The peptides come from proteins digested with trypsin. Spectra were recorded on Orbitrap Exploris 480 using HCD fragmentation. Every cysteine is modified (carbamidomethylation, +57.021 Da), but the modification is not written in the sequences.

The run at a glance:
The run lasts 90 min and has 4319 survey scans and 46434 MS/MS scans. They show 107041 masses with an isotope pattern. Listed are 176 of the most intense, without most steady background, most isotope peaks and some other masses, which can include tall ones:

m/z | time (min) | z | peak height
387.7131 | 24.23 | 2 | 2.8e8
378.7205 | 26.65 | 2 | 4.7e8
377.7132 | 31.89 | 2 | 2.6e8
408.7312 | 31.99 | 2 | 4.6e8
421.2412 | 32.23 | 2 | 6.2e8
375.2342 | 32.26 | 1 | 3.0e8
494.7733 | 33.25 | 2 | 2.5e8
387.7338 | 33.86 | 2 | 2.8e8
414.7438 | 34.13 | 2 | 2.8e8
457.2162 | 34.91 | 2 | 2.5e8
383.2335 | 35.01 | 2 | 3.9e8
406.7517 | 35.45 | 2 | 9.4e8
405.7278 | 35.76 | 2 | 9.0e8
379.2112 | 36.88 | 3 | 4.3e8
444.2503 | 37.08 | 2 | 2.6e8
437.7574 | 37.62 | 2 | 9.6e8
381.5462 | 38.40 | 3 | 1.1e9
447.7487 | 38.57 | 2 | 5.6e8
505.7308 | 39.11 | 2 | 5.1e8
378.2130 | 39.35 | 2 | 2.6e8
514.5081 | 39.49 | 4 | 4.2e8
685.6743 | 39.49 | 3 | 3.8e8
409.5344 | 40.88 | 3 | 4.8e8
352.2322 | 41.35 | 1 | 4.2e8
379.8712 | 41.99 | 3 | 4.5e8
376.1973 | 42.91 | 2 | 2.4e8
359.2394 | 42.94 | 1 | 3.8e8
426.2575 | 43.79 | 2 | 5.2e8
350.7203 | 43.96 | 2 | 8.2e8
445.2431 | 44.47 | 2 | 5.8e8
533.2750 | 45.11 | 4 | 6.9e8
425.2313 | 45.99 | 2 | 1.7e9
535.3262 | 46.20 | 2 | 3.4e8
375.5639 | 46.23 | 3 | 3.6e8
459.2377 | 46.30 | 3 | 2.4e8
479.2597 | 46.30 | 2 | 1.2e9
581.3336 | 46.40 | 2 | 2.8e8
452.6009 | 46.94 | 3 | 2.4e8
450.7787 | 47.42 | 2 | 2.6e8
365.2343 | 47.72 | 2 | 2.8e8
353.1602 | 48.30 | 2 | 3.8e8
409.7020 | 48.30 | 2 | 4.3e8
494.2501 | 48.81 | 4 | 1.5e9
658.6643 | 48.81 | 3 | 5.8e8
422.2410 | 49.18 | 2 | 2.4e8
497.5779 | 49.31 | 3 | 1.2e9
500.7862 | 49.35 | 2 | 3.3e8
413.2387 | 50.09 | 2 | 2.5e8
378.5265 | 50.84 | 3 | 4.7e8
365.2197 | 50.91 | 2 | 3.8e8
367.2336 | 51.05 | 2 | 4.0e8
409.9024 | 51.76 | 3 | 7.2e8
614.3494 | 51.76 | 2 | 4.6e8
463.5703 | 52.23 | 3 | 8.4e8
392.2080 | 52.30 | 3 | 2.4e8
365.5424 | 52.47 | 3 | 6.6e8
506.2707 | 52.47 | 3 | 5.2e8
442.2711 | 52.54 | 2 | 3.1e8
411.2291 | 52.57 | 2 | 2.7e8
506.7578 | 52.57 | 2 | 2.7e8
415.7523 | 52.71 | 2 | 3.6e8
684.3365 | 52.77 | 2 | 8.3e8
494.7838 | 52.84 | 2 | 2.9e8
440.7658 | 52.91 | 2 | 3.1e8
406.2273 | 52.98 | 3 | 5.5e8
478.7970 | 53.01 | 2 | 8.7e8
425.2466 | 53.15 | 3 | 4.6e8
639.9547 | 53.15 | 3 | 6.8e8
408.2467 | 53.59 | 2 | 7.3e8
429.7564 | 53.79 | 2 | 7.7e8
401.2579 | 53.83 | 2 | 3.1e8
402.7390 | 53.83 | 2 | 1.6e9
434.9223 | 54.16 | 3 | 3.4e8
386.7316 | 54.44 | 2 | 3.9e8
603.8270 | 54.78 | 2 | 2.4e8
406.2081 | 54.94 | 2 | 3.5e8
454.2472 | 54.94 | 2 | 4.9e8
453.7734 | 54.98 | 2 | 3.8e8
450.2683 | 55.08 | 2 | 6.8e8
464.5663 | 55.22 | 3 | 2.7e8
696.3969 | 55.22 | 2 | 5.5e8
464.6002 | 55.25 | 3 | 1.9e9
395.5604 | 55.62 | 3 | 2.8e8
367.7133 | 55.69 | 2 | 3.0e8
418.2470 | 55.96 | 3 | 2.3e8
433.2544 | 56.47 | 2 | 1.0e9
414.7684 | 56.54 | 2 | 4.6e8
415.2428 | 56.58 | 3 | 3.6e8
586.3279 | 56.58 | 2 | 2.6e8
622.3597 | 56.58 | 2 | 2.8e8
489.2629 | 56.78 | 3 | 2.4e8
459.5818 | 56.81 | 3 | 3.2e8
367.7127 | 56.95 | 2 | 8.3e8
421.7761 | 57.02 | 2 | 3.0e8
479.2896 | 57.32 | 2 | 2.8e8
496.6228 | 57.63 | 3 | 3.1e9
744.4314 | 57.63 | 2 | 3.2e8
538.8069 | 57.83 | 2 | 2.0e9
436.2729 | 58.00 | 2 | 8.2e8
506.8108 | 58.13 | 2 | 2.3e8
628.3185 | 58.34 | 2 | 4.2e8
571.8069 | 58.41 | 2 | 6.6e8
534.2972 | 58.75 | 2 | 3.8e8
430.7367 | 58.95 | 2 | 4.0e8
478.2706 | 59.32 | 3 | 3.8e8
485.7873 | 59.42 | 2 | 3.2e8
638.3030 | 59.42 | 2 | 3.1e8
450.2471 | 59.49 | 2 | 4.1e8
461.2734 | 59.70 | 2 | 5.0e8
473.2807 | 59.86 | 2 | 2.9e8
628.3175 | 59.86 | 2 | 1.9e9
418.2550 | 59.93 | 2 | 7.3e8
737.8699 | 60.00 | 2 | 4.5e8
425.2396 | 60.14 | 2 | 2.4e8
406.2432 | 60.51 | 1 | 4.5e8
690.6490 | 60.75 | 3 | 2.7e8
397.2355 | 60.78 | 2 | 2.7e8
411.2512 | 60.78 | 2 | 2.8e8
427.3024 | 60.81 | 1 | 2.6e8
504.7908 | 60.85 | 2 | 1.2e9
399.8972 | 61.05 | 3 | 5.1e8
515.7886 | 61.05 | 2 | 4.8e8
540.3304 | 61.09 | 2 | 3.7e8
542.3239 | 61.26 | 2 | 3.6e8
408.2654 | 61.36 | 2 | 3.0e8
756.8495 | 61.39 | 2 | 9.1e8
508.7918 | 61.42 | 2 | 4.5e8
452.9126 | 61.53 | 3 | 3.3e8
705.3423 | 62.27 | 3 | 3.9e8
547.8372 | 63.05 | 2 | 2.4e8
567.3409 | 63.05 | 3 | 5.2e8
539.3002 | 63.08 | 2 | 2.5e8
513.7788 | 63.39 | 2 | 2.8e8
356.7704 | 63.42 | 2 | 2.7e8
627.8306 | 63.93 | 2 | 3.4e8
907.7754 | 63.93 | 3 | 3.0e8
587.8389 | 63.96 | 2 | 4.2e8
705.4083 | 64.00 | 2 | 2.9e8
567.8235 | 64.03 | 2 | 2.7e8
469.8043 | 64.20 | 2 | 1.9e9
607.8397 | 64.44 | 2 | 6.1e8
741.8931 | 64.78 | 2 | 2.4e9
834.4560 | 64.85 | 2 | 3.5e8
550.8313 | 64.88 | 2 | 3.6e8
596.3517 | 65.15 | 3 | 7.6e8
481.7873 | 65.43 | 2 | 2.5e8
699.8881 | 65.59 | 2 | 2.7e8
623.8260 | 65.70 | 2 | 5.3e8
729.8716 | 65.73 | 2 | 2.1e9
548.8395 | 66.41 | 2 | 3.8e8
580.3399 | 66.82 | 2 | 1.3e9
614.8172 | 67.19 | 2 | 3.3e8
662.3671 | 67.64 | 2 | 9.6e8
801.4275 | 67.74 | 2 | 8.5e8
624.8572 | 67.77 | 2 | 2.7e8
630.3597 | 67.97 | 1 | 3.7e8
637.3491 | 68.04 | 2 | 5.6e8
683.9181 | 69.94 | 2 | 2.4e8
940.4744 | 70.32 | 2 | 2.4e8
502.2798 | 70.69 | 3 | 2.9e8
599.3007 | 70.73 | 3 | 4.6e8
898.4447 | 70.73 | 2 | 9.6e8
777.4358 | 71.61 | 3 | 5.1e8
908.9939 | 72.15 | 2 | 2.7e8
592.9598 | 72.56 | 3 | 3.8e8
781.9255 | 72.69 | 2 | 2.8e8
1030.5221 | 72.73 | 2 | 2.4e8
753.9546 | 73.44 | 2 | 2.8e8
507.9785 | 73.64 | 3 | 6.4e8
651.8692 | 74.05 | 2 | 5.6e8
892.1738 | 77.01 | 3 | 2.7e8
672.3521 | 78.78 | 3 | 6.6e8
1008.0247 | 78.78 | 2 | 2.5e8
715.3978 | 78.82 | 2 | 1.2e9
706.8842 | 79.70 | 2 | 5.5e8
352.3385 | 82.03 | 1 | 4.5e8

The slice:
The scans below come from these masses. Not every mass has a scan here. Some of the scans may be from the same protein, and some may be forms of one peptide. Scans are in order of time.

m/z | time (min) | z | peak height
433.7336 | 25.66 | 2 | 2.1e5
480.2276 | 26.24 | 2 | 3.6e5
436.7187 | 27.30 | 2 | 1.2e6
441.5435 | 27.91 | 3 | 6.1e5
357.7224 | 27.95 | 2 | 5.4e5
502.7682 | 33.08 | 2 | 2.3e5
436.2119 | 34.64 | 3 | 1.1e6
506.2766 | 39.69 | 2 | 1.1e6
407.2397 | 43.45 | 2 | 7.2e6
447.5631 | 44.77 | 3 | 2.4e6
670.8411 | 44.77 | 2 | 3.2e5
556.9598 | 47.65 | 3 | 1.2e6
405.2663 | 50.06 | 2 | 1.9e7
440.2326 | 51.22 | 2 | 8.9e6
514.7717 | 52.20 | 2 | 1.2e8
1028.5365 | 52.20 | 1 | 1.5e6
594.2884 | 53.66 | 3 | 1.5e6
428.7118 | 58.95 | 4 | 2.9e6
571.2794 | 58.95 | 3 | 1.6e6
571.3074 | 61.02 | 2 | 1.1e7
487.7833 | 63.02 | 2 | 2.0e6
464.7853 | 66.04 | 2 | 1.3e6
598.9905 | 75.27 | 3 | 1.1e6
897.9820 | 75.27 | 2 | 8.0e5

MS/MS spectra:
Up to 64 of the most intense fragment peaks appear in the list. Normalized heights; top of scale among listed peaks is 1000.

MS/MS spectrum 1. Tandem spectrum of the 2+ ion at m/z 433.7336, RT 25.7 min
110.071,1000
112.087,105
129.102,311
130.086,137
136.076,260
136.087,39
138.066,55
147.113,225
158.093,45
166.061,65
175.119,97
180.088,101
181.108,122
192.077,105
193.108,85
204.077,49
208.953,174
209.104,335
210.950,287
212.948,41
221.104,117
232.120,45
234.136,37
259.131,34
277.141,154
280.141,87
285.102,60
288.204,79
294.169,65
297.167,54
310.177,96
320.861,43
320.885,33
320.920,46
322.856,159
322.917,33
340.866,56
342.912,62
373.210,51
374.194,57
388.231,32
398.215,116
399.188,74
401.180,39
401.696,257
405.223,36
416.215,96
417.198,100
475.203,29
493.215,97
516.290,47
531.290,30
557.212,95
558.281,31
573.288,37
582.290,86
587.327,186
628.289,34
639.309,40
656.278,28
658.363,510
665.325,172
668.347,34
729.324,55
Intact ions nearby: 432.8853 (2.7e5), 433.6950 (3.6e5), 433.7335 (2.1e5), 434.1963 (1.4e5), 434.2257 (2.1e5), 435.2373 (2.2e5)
Matches:
1) AHAAQVGGR	99%
Peak identities: 110.071 = imm(H), 112.087 = imm(R-NH3), 158.093 = y1-NH3, 175.119 = y1, 181.108 = a2, 209.104 = b2, 280.141 = b3, 294.169 = y6++, 388.231 = y4, 398.215 = y8++, 516.290 = y5, 587.327 = y6, 658.363 = y7

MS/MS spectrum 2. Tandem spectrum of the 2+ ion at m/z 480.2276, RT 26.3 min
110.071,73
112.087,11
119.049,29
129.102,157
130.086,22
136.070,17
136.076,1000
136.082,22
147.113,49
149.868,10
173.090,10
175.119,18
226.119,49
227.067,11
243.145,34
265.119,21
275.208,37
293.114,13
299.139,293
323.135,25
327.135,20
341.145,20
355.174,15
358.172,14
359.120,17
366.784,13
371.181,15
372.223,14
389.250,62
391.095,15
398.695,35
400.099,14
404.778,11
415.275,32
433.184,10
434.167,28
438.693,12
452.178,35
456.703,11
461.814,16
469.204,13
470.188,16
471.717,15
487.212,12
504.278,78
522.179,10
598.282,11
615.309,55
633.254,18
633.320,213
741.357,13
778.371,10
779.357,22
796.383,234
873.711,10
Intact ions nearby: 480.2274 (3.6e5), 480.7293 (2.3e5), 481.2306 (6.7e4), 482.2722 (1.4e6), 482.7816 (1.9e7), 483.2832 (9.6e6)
Matches:
1) YYEKNDK	65%
Peak identities: 129.102 = y1-H2O, 130.086 = y1-NH3, 136.076 = imm(Y), 147.113 = y1, 243.145 = internal KN, 265.119 = internal YE-CO, 293.114 = internal YE, 299.139 = a2, 327.135 = b2, 341.145 = b5-NH3++, 358.172 = y3-H2O, 398.695 = y6++, 471.717 = parent-NH3++, 487.212 = internal EKND, 504.278 = y4, 615.309 = y5-H2O, 633.320 = y5, 778.371 = y6-H2O, 779.357 = y6-NH3, 796.383 = y6

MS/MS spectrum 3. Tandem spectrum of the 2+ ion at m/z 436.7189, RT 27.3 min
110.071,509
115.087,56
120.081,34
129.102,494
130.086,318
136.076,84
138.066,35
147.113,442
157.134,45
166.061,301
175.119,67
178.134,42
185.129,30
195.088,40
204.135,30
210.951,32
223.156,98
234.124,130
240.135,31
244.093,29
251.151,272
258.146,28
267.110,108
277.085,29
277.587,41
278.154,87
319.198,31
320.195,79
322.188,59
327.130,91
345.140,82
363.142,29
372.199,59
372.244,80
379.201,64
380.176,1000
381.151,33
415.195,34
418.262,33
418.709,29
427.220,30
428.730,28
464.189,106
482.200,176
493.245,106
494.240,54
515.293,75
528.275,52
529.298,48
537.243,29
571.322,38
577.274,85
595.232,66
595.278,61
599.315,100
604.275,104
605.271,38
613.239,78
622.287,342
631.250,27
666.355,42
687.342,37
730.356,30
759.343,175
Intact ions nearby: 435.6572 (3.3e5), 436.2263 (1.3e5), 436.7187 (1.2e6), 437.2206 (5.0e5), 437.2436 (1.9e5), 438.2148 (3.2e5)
Matches:
1) IHENTMK	99%
Peak identities: 110.071 = imm(H), 129.102 = y1-H2O, 130.086 = y1-NH3, 147.113 = y1, 223.156 = a2, 244.093 = internal EN, 251.151 = b2, 267.110 = internal HE, 278.154 = y2, 327.130 = internal ENT-H2O, 345.140 = internal ENT, 363.142 = internal HEN-H2O, 379.201 = y3, 380.176 = y6++, 381.151 = internal HEN, 482.200 = internal HENT, 493.245 = y4, 494.240 = b4, 577.274 = b5-H2O, 595.278 = b5, 604.275 = y5-H2O, 622.287 = y5, 759.343 = y6

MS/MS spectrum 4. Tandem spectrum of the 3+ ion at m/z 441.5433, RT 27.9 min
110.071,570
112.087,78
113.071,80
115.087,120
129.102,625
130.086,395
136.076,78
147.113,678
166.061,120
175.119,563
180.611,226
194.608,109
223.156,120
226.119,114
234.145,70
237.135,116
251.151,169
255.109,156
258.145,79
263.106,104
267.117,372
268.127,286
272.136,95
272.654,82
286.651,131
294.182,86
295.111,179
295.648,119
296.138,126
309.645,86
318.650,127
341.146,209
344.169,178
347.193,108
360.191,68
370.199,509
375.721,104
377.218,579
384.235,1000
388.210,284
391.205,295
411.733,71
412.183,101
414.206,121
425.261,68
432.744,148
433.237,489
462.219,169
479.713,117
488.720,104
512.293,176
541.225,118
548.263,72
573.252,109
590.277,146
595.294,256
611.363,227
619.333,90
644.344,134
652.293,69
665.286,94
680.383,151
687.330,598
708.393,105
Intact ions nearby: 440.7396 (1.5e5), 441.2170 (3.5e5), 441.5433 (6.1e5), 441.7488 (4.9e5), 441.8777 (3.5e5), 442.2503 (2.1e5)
Matches:
1) HIHM(ox)TPQDAEK	99%
Peak identities: 110.071 = imm(H), 129.102 = y1-H2O, 130.086 = y1-NH3, 147.113 = y1, 194.608 = b3++, 223.156 = a2, 251.151 = b2, 258.145 = y2-H2O, 268.127 = b4++, 309.645 = b5-H2O++, 318.650 = b5++, 341.146 = internal PQD, 344.169 = y6++, 347.193 = y3, 370.199 = b3-H2O, 388.210 = b3, 412.183 = internal PQDA, 462.219 = y4, 479.713 = b8-H2O++, 488.720 = b8++, 541.225 = internal PQDAE, 573.252 = y5-NH3, 590.277 = y5, 687.330 = y6

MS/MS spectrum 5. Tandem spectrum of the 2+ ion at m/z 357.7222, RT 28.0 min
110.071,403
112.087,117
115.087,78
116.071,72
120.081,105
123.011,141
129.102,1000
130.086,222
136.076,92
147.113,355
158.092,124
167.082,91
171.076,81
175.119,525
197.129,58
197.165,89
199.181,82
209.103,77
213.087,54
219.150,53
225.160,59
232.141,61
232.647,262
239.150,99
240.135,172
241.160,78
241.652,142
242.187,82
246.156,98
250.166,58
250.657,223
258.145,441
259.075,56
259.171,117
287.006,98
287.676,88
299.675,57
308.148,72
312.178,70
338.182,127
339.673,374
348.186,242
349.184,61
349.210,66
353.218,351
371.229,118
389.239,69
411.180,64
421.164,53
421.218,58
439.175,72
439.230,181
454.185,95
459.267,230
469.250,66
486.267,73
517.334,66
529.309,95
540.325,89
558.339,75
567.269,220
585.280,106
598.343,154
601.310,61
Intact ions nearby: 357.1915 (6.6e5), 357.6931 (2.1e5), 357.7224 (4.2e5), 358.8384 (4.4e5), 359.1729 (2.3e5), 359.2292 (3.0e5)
Matches:
1) RGIGVGR	50%
Peak identities: 112.087 = imm(R-NH3), 158.092 = y1-NH3, 175.119 = y1, 232.141 = y2, 349.210 = parent-NH3++, 540.325 = b6, 558.339 = y6

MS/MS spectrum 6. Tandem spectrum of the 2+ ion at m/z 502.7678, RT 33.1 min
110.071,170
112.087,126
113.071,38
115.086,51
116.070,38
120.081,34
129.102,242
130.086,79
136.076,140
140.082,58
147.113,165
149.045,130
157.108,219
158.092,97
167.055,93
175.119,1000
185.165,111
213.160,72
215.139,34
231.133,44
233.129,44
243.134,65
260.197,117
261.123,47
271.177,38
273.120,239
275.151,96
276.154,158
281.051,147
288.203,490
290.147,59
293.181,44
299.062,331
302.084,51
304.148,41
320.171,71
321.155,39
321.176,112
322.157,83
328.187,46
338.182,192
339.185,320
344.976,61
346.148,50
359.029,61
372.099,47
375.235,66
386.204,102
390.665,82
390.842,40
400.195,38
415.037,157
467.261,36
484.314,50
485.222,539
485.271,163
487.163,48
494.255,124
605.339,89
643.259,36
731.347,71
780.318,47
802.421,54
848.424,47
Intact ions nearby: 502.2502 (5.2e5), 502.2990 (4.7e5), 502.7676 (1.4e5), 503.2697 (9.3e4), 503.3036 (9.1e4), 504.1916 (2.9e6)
Matches:
1) RNEPAYVR	90%
Peak identities: 112.087 = imm(R-NH3), 136.076 = imm(Y), 157.108 = y1-H2O, 158.092 = y1-NH3, 175.119 = y1, 400.195 = b3, 494.255 = parent-NH3++, 605.339 = y5, 731.347 = b6, 848.424 = y7

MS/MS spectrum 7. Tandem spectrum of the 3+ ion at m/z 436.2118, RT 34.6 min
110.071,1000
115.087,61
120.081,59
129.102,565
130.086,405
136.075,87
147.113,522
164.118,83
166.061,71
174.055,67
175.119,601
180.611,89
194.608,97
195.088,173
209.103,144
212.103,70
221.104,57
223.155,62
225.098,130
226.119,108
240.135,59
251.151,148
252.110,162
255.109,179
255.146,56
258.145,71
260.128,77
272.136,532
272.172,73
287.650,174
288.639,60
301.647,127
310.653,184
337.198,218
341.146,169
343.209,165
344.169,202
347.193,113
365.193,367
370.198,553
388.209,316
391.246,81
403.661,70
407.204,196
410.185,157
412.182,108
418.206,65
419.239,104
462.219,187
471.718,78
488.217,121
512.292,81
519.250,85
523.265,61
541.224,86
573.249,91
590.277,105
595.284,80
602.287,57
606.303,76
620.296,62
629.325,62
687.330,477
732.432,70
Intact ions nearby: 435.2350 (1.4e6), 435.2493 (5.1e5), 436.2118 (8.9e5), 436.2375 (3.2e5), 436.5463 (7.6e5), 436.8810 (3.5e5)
Against scan 4, the neutral mass is about 15.99 Da lighter. Recurring here: that scan's b3, b3++, y1, y3, y4, y5, y6 and y6++. Moved by the same mass, divided by the ion's charge: that scan's b4++ to 260.128, b5++ to 310.653.
Matches:
1) HIHMTPQDAEK	99%
Peak identities: 110.071 = imm(H), 129.102 = y1-H2O, 130.086 = y1-NH3, 147.113 = y1, 194.608 = b3++, 223.155 = a2, 226.119 = internal PQ, 251.151 = b2, 258.145 = y2-H2O, 260.128 = b4++, 301.647 = b5-H2O++, 310.653 = b5++, 341.146 = internal PQD, 344.169 = y6++, 347.193 = y3, 370.198 = b3-H2O, 388.209 = b3, 412.182 = internal PQDA, 462.219 = y4, 471.718 = b8-H2O++, 519.250 = b4, 541.224 = internal PQDAE, 573.249 = y5-NH3, 590.277 = y5, 602.287 = b5-H2O, 620.296 = b5, 687.330 = y6

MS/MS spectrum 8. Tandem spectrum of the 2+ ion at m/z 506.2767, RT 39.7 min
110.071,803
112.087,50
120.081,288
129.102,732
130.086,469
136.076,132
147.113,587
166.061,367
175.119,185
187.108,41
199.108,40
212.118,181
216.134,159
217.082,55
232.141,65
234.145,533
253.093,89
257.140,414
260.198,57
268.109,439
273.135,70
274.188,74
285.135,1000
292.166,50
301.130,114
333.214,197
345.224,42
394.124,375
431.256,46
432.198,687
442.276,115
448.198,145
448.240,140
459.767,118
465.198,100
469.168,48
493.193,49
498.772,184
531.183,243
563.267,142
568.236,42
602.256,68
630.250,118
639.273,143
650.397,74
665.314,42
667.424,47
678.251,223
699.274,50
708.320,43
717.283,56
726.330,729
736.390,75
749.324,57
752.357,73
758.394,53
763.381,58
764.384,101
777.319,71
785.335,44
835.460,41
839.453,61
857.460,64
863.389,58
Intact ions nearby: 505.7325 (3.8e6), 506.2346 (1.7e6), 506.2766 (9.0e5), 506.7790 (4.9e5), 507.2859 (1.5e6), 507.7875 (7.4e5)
Matches:
1) DESHVAILK	70%
Peak identities: 110.071 = imm(H), 129.102 = y1-H2O, 130.086 = y1-NH3, 147.113 = y1, 217.082 = a2, 260.198 = y2, 469.168 = b4, 568.236 = b5, 639.273 = b6, 752.357 = b7

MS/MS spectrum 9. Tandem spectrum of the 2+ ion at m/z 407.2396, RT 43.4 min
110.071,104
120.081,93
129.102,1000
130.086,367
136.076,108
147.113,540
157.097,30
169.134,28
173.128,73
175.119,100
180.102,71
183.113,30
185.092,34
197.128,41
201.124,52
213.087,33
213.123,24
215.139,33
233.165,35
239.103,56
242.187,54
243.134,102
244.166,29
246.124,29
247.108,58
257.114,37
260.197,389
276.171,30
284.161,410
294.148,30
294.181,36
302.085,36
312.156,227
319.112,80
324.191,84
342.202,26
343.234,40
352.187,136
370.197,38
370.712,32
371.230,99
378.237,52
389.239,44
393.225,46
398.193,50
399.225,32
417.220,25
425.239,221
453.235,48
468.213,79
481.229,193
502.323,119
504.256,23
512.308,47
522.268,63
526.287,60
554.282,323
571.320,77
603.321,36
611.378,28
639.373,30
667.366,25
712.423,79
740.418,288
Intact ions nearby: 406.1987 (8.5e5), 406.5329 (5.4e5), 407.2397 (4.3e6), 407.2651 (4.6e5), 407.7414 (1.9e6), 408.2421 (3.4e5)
Matches: no confident match

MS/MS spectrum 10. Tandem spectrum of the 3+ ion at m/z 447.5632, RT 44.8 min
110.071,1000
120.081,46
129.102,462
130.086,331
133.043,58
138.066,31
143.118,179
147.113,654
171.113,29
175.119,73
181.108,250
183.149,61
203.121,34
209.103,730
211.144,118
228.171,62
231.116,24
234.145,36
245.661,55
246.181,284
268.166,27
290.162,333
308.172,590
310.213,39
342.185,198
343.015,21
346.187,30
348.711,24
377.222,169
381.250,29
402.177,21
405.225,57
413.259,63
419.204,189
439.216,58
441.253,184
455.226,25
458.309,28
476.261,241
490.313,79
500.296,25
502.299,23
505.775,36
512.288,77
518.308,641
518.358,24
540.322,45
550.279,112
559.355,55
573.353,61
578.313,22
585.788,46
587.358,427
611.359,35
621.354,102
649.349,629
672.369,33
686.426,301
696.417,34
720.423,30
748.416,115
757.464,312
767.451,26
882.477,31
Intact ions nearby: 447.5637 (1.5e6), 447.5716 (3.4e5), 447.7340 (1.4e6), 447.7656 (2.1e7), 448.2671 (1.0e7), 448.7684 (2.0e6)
Matches:
1) GICGADAHTIVAR	99%
Peak identities: 110.071 = imm(H), 133.043 = imm(C(cam)), 143.118 = a2, 171.113 = b2, 175.119 = y1, 348.711 = y6++, 458.309 = y4, 505.775 = y10++, 559.355 = y5, 585.788 = y11++, 696.417 = y6, 767.451 = y7, 882.477 = y8
Probably mixed in: HAVPIMVK, charge 2, m/z 447.77; its peaks: 147.113 = y1, 209.103 = b2, 246.181 = y2, 308.172 = b3, 377.222 = y3, 405.225 = b4, 518.308 = b5, 587.358 = y5, 649.349 = b6, 686.426 = y6, 748.416 = b7, 757.464 = y7

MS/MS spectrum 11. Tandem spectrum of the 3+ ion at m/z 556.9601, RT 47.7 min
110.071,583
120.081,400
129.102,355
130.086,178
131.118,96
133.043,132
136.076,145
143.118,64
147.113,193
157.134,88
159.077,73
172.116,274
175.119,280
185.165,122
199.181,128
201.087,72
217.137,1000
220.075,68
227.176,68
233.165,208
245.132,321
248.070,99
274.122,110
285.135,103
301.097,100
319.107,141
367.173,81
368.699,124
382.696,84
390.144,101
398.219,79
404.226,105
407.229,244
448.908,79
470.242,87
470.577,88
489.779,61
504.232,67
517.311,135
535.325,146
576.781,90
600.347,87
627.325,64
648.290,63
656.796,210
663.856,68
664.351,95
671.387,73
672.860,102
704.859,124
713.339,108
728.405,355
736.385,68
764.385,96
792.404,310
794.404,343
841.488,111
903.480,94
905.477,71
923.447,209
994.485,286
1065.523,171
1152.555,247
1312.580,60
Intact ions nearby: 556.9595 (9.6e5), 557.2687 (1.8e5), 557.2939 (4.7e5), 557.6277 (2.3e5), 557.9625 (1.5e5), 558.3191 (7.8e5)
Matches:
1) LFHTQHLGAM(ox)LTQR	99%
Peak identities: 110.071 = imm(H), 120.081 = imm(F), 175.119 = y1, 233.165 = a2, 367.173 = internal HTQ, 382.696 = b6++, 398.219 = b3, 404.226 = y3, 470.242 = y12+++, 470.577 = y12+++ isotope, 504.232 = internal HTQH, 517.311 = y4, 576.781 = b10++, 600.347 = y5-CH4SO, 627.325 = b5, 664.351 = y5, 671.387 = y6-CH4SO, 672.860 = y12-CH4SO++, 704.859 = y12++, 728.405 = y7-CH4SO, 736.385 = a6, 764.385 = b6, 792.404 = y7, 841.488 = y8-CH4SO, 1152.555 = b10

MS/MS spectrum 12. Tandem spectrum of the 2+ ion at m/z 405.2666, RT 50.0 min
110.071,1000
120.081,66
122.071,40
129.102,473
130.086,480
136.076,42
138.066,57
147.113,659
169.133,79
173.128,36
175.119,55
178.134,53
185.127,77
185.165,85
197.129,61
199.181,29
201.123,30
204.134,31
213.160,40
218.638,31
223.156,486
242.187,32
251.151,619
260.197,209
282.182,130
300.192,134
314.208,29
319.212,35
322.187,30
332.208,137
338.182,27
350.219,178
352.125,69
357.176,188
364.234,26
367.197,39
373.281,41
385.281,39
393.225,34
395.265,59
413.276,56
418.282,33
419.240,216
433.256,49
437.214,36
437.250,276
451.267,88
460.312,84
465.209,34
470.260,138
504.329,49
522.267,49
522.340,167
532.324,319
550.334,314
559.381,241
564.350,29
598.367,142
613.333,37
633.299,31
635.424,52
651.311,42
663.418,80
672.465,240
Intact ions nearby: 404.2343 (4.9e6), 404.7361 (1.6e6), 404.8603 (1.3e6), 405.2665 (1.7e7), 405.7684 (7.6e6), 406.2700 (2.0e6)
Matches:
1) HVTVLLK	98%
Peak identities: 110.071 = imm(H), 129.102 = y1-H2O, 130.086 = y1-NH3, 147.113 = y1, 173.128 = internal VT-CO, 185.165 = internal VL-CO, 201.123 = internal VT, 213.160 = internal VL, 242.187 = y2-H2O, 260.197 = y2, 282.182 = internal VTV-H2O, 300.192 = internal VTV, 314.208 = internal TVL, 338.182 = b3, 373.281 = y3, 413.276 = internal VTVL, 419.240 = b4-H2O, 437.250 = b4, 522.340 = a5, 532.324 = b5-H2O, 550.334 = b5, 635.424 = a6, 663.418 = b6, 672.465 = y6

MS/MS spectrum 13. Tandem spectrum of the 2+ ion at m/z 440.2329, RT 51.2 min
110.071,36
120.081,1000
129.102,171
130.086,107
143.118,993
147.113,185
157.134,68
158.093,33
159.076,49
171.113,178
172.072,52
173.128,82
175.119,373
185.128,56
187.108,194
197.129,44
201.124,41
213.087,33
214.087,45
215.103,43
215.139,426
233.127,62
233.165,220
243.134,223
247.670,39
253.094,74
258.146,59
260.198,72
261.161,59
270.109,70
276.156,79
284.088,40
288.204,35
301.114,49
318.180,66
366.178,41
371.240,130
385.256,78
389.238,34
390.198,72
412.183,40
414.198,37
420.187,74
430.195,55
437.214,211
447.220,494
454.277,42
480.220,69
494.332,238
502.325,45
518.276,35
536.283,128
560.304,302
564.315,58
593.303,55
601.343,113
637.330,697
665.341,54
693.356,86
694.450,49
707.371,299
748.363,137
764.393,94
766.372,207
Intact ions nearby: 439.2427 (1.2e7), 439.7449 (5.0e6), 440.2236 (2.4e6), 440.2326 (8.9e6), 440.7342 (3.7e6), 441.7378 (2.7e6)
Matches:
1) LETVFDR	99%
Peak identities: 120.081 = imm(F), 158.093 = y1-NH3, 175.119 = y1, 215.139 = a2, 243.134 = b2, 420.187 = y3-NH3, 437.214 = y3, 518.276 = y4-H2O, 536.283 = y4, 637.330 = y5, 748.363 = y6-H2O, 766.372 = y6

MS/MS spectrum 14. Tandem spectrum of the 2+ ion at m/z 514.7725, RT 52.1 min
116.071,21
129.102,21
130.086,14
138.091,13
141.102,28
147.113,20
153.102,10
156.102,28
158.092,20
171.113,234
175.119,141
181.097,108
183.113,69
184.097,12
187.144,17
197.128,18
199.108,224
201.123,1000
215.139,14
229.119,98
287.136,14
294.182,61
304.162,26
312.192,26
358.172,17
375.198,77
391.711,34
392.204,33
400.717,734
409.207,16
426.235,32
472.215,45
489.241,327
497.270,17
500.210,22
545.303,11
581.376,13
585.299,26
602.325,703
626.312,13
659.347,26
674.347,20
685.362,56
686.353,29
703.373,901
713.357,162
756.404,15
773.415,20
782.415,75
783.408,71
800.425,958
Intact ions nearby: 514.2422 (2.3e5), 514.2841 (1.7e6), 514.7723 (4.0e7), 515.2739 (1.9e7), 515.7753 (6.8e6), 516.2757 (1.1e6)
Matches:
1) DLPTLNAER	99%
Peak identities: 158.092 = y1-NH3, 171.113 = internal PT-CO, 175.119 = y1, 181.097 = internal PT-H2O, 187.144 = internal TL-CO, 197.128 = internal TL-H2O, 199.108 = internal PT, 201.123 = a2, 215.139 = internal TL, 229.119 = b2, 287.136 = y2-NH3, 294.182 = internal LPT-H2O, 304.162 = y2, 312.192 = internal LPT, 358.172 = y3-NH3, 375.198 = y3, 391.711 = y7-H2O++, 392.204 = y7-NH3++, 400.717 = y7++, 409.207 = b4-H2O, 426.235 = internal PTLN, 472.215 = y4-NH3, 489.241 = y4, 497.270 = internal PTLNA, 585.299 = y5-NH3, 602.325 = y5, 626.312 = internal PTLNAE, 685.362 = y6-H2O, 686.353 = y6-NH3, 703.373 = y6, 782.415 = y7-H2O, 800.425 = y7

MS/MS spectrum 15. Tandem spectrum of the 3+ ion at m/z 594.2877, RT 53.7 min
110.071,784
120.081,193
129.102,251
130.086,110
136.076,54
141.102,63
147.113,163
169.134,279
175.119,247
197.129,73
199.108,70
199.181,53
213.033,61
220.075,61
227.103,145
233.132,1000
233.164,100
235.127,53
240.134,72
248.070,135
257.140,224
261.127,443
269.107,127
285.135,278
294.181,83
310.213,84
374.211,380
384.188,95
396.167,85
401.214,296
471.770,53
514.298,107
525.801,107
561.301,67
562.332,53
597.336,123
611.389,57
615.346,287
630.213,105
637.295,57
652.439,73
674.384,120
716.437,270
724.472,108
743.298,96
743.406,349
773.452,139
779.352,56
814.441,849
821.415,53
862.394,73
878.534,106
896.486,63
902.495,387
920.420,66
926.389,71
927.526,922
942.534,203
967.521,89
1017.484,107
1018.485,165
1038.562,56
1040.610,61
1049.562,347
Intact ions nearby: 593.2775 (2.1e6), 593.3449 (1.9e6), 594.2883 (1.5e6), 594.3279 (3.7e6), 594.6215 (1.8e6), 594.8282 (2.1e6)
Matches:
1) MHCSNLAADALHEAIK	90%
Peak identities: 110.071 = imm(H), 129.102 = y1-H2O, 130.086 = y1-NH3, 147.113 = y1, 269.107 = b2, 597.336 = y5, 630.213 = b5, 743.298 = b6, 896.486 = y8, 967.521 = y9, 1038.562 = y10
Probably mixed in: M(ox)ILAQTLPER, charge 2, m/z 594.33; its peaks: 175.119 = y1, 261.127 = b2, 374.211 = b3, 401.214 = y3, 514.298 = y4, 615.346 = y5, 743.406 = y6, 814.441 = y7, 927.526 = y8, 1040.610 = y9

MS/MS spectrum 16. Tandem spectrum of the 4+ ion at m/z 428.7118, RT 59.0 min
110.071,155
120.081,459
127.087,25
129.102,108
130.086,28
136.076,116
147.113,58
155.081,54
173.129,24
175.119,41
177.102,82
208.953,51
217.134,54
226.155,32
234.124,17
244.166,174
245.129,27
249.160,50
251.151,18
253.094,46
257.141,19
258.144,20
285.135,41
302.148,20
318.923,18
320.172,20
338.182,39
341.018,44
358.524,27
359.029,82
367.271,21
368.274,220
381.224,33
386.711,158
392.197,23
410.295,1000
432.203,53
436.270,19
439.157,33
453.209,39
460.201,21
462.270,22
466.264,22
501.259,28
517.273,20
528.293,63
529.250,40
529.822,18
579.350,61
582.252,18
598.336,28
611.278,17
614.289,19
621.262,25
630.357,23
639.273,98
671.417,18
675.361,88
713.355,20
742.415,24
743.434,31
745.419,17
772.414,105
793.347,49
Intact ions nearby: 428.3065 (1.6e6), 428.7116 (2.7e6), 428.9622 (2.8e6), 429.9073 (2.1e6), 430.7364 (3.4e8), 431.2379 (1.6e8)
Matches:
1) SLHDEGPGFPFFHPK	99%
Source protein: Threonine--tRNA ligase (thrS, A0A857DG65)
Peak identities: 110.071 = imm(H), 120.081 = imm(F), 129.102 = y1-H2O, 130.086 = y1-NH3, 147.113 = y1, 173.129 = a2, 226.155 = y2-H2O, 244.166 = y2, 258.144 = y6+++, 302.148 = internal PGF, 320.172 = b3-H2O, 338.182 = b3, 358.524 = y9+++, 381.224 = y3, 386.711 = y6++, 392.197 = internal FPF, 432.203 = internal FFH, 439.157 = internal HDEG, 453.209 = b4, 528.293 = y4, 582.252 = b5, 611.278 = a6, 621.262 = b6-H2O, 639.273 = b6, 675.361 = y5, 772.414 = y6, 793.347 = b8

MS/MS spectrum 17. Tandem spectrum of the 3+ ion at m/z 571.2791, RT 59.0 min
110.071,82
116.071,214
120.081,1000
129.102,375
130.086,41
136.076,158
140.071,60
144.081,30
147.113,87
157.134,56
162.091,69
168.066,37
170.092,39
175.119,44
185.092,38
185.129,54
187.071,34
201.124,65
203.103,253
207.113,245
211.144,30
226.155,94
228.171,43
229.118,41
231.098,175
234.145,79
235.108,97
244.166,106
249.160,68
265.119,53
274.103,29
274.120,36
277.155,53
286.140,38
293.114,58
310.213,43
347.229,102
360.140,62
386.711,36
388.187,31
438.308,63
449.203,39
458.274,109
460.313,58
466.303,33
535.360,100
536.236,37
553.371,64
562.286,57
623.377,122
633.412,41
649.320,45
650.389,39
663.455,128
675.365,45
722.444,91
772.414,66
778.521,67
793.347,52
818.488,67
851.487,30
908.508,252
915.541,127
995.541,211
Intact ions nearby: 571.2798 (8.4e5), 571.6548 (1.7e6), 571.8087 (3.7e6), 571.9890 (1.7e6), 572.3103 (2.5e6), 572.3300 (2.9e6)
Same neutral mass as scan 16, at another charge and at about the same time. Recurring here: that scan's b8, y1, y2, y5, y6 and y6++.
Matches:
1) SLHDEGPGFPFFHPK	85%
Source protein: Threonine--tRNA ligase (thrS, A0A857DG65)
Peak identities: 110.071 = imm(H), 120.081 = imm(F), 129.102 = y1-H2O, 130.086 = y1-NH3, 147.113 = y1, 201.124 = b2, 226.155 = y2-H2O, 244.166 = y2, 386.711 = y6++, 675.365 = y5, 772.414 = y6, 793.347 = b8

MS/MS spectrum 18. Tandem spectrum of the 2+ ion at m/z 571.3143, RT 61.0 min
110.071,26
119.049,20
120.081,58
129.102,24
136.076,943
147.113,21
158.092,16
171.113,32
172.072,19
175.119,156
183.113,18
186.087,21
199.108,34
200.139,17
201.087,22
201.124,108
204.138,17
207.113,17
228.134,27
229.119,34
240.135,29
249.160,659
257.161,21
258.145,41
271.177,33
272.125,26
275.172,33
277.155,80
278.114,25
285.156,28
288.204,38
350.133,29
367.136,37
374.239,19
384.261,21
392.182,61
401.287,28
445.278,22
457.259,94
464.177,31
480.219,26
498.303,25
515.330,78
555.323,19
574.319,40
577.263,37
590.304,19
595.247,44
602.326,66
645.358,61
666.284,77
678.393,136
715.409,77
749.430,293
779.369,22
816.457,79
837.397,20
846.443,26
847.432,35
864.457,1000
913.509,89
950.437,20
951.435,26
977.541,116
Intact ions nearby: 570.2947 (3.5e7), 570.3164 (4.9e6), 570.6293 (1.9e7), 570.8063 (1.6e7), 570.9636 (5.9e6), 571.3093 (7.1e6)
Against scan 14, the neutral mass is about 113.08 Da heavier. Recurring here: that scan's b2. Moved by the same mass: that scan's y1 to 288.204 (y2 here), y4 to 602.326 (y5 here), y5 to 715.409 (y6 here), y6 to 816.457 (y7 here), y7 to 913.509 (y8 here).
Matches:
1) DLPTLNAERL	85%
Peak identities: 201.124 = a2, 229.119 = b2, 271.177 = y2-NH3, 288.204 = y2, 457.259 = y8++, 602.326 = y5, 715.409 = y6, 816.457 = y7, 837.397 = b8-NH3, 913.509 = y8

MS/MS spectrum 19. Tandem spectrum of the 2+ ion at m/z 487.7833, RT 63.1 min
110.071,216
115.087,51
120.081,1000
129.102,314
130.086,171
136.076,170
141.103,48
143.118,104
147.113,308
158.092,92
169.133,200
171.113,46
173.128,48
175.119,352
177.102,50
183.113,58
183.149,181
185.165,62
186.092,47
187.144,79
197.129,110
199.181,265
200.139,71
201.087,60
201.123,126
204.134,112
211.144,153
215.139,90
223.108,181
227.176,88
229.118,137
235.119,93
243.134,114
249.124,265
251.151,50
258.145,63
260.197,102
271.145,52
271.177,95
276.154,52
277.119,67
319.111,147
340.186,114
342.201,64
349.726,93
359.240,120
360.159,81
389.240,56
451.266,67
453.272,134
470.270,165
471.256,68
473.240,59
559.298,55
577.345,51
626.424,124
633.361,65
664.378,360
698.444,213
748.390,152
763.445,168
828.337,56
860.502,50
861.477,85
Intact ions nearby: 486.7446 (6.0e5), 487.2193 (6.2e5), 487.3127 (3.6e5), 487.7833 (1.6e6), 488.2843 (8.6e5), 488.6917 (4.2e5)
Matches:
1) LVEMIELK	85%
Peak identities: 129.102 = y1-H2O, 130.086 = y1-NH3, 147.113 = y1, 185.165 = a2, 260.197 = y2, 342.201 = b3, 389.240 = y3, 473.240 = b4, 633.361 = y5, 861.477 = y7

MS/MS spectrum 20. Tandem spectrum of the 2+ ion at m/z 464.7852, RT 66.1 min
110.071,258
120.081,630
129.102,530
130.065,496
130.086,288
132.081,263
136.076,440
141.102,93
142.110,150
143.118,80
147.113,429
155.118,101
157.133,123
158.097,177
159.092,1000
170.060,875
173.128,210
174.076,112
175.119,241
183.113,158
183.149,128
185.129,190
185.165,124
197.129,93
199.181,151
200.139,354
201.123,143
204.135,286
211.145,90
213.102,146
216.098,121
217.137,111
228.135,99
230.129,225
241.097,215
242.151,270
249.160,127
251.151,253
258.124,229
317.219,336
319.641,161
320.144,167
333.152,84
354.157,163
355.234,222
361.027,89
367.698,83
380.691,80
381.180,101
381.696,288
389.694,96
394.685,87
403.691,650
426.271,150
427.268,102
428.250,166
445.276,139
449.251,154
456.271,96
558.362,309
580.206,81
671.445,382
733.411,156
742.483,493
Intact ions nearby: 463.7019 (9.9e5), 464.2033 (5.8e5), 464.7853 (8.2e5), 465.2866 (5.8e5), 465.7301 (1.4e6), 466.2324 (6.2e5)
Matches:
1) WALLQLGK	99%
Peak identities: 129.102 = y1-H2O, 130.086 = y1-NH3, 147.113 = y1, 159.092 = imm(W), 204.135 = y2, 230.129 = a2, 258.124 = b2, 317.219 = y3, 355.234 = internal LLQ, 426.271 = internal ALLQ, 427.268 = y4-H2O, 428.250 = y4-NH3, 445.276 = y4, 456.271 = parent-NH3++, 558.362 = y5, 671.445 = y6, 742.483 = y7

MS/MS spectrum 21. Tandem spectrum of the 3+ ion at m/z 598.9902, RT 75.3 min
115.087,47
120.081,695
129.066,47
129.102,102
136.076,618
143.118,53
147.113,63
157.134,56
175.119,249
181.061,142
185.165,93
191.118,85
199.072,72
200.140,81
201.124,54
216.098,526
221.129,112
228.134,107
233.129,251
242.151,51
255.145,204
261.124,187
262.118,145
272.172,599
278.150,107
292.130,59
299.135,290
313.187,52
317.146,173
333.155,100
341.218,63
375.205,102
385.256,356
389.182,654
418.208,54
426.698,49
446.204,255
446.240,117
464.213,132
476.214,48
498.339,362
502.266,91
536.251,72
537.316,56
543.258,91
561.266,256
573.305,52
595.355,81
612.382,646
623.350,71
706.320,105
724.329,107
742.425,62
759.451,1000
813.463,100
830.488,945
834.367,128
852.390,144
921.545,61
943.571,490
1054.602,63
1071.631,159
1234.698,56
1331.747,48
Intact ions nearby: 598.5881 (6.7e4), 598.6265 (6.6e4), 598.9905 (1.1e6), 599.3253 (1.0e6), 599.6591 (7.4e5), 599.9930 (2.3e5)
Matches:
1) SQTFPYQIAFNLIPR	99%
Peak identities: 120.081 = imm(F), 136.076 = imm(Y), 175.119 = y1, 199.072 = b2-NH3, 200.140 = internal NL-CO, 216.098 = b2, 228.134 = internal NL, 233.129 = internal PY-CO, 242.151 = internal QI, 255.145 = y2-NH3, 261.124 = internal PY, 262.118 = internal FN, 272.172 = y2, 292.130 = internal YQ, 299.135 = b3-H2O, 313.187 = internal QIA, 317.146 = b3, 333.155 = internal AFN, 341.218 = internal NLI, 375.205 = internal FNL, 385.256 = y3, 389.182 = internal PYQ, 446.204 = b4-H2O, 446.240 = internal IAFN, 464.213 = b4, 498.339 = y4, 502.266 = internal PYQI, 536.251 = internal FPYQ, 543.258 = b5-H2O, 561.266 = b5, 573.305 = internal PYQIA, 595.355 = y5-NH3, 612.382 = y5, 706.320 = b6-H2O, 724.329 = b6, 742.425 = y6-NH3, 759.451 = y6, 813.463 = y7-NH3, 830.488 = y7, 852.390 = b7, 943.571 = y8, 1054.602 = y9-NH3, 1071.631 = y9, 1234.698 = y10, 1331.747 = y11

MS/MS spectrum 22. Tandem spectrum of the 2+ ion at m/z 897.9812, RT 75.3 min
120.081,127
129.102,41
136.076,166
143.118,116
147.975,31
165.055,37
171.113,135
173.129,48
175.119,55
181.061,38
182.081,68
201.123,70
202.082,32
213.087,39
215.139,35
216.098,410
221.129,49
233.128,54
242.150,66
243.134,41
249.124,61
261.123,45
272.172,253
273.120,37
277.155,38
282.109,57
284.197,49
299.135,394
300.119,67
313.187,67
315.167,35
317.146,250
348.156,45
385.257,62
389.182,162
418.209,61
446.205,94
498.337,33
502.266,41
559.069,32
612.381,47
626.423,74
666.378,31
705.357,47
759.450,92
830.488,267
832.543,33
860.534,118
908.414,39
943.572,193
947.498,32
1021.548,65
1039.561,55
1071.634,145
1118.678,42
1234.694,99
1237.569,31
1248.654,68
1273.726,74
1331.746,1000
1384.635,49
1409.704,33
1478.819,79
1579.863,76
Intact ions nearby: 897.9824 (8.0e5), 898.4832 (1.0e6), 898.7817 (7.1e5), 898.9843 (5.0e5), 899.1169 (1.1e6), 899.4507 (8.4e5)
The same neutral mass as scan 21, in a different charge state and at about the same time. The peaks in common include scan 21's y4, y5, y6, y7, y8, y9, y10 and y11.
Matches:
1) SQTFPYQIAFNLIPR	99%
Peak identities: 120.081 = imm(F), 136.076 = imm(Y), 175.119 = y1, 216.098 = b2, 221.129 = internal TF-CO, 233.128 = internal PY-CO, 242.150 = internal QI, 249.124 = internal TF, 261.123 = internal PY, 272.172 = y2, 299.135 = b3-H2O, 300.119 = b3-NH3, 313.187 = internal QIA, 317.146 = b3, 385.257 = y3, 389.182 = internal PYQ, 446.205 = b4-H2O, 498.337 = y4, 502.266 = internal PYQI, 612.381 = y5, 666.378 = y11++, 759.450 = y6, 830.488 = y7, 943.572 = y8, 1071.634 = y9, 1234.694 = y10, 1331.746 = y11, 1478.819 = y12, 1579.863 = y13

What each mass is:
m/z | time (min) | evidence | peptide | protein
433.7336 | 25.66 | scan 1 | AHAAQVGGR | -
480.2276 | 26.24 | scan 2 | YYEKNDK (uncertain) | -
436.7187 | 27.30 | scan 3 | IHENTMK | -
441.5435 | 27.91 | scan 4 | HIHM(ox)TPQDAEK | -
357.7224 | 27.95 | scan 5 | RGIGVGR (uncertain) | -
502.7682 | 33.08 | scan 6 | RNEPAYVR | -
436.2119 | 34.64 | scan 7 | HIHMTPQDAEK | -
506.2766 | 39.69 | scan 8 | DESHVAILK (uncertain) | -
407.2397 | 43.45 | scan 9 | unknown | -
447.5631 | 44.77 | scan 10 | GICGADAHTIVAR | -
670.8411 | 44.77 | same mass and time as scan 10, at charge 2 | GICGADAHTIVAR | -
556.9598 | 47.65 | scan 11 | LFHTQHLGAM(ox)LTQR | -
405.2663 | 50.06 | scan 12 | HVTVLLK | -
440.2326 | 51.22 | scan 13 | LETVFDR | -
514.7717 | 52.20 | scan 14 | DLPTLNAER | -
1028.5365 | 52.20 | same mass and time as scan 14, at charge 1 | DLPTLNAER | -
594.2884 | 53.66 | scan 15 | MHCSNLAADALHEAIK | -
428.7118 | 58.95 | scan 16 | SLHDEGPGFPFFHPK | thrS
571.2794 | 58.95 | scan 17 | SLHDEGPGFPFFHPK | thrS
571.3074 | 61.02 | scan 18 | DLPTLNAERL | -
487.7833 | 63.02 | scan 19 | LVEMIELK | -
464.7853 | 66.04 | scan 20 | WALLQLGK | -
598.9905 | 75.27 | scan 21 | SQTFPYQIAFNLIPR | -
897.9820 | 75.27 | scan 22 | SQTFPYQIAFNLIPR | -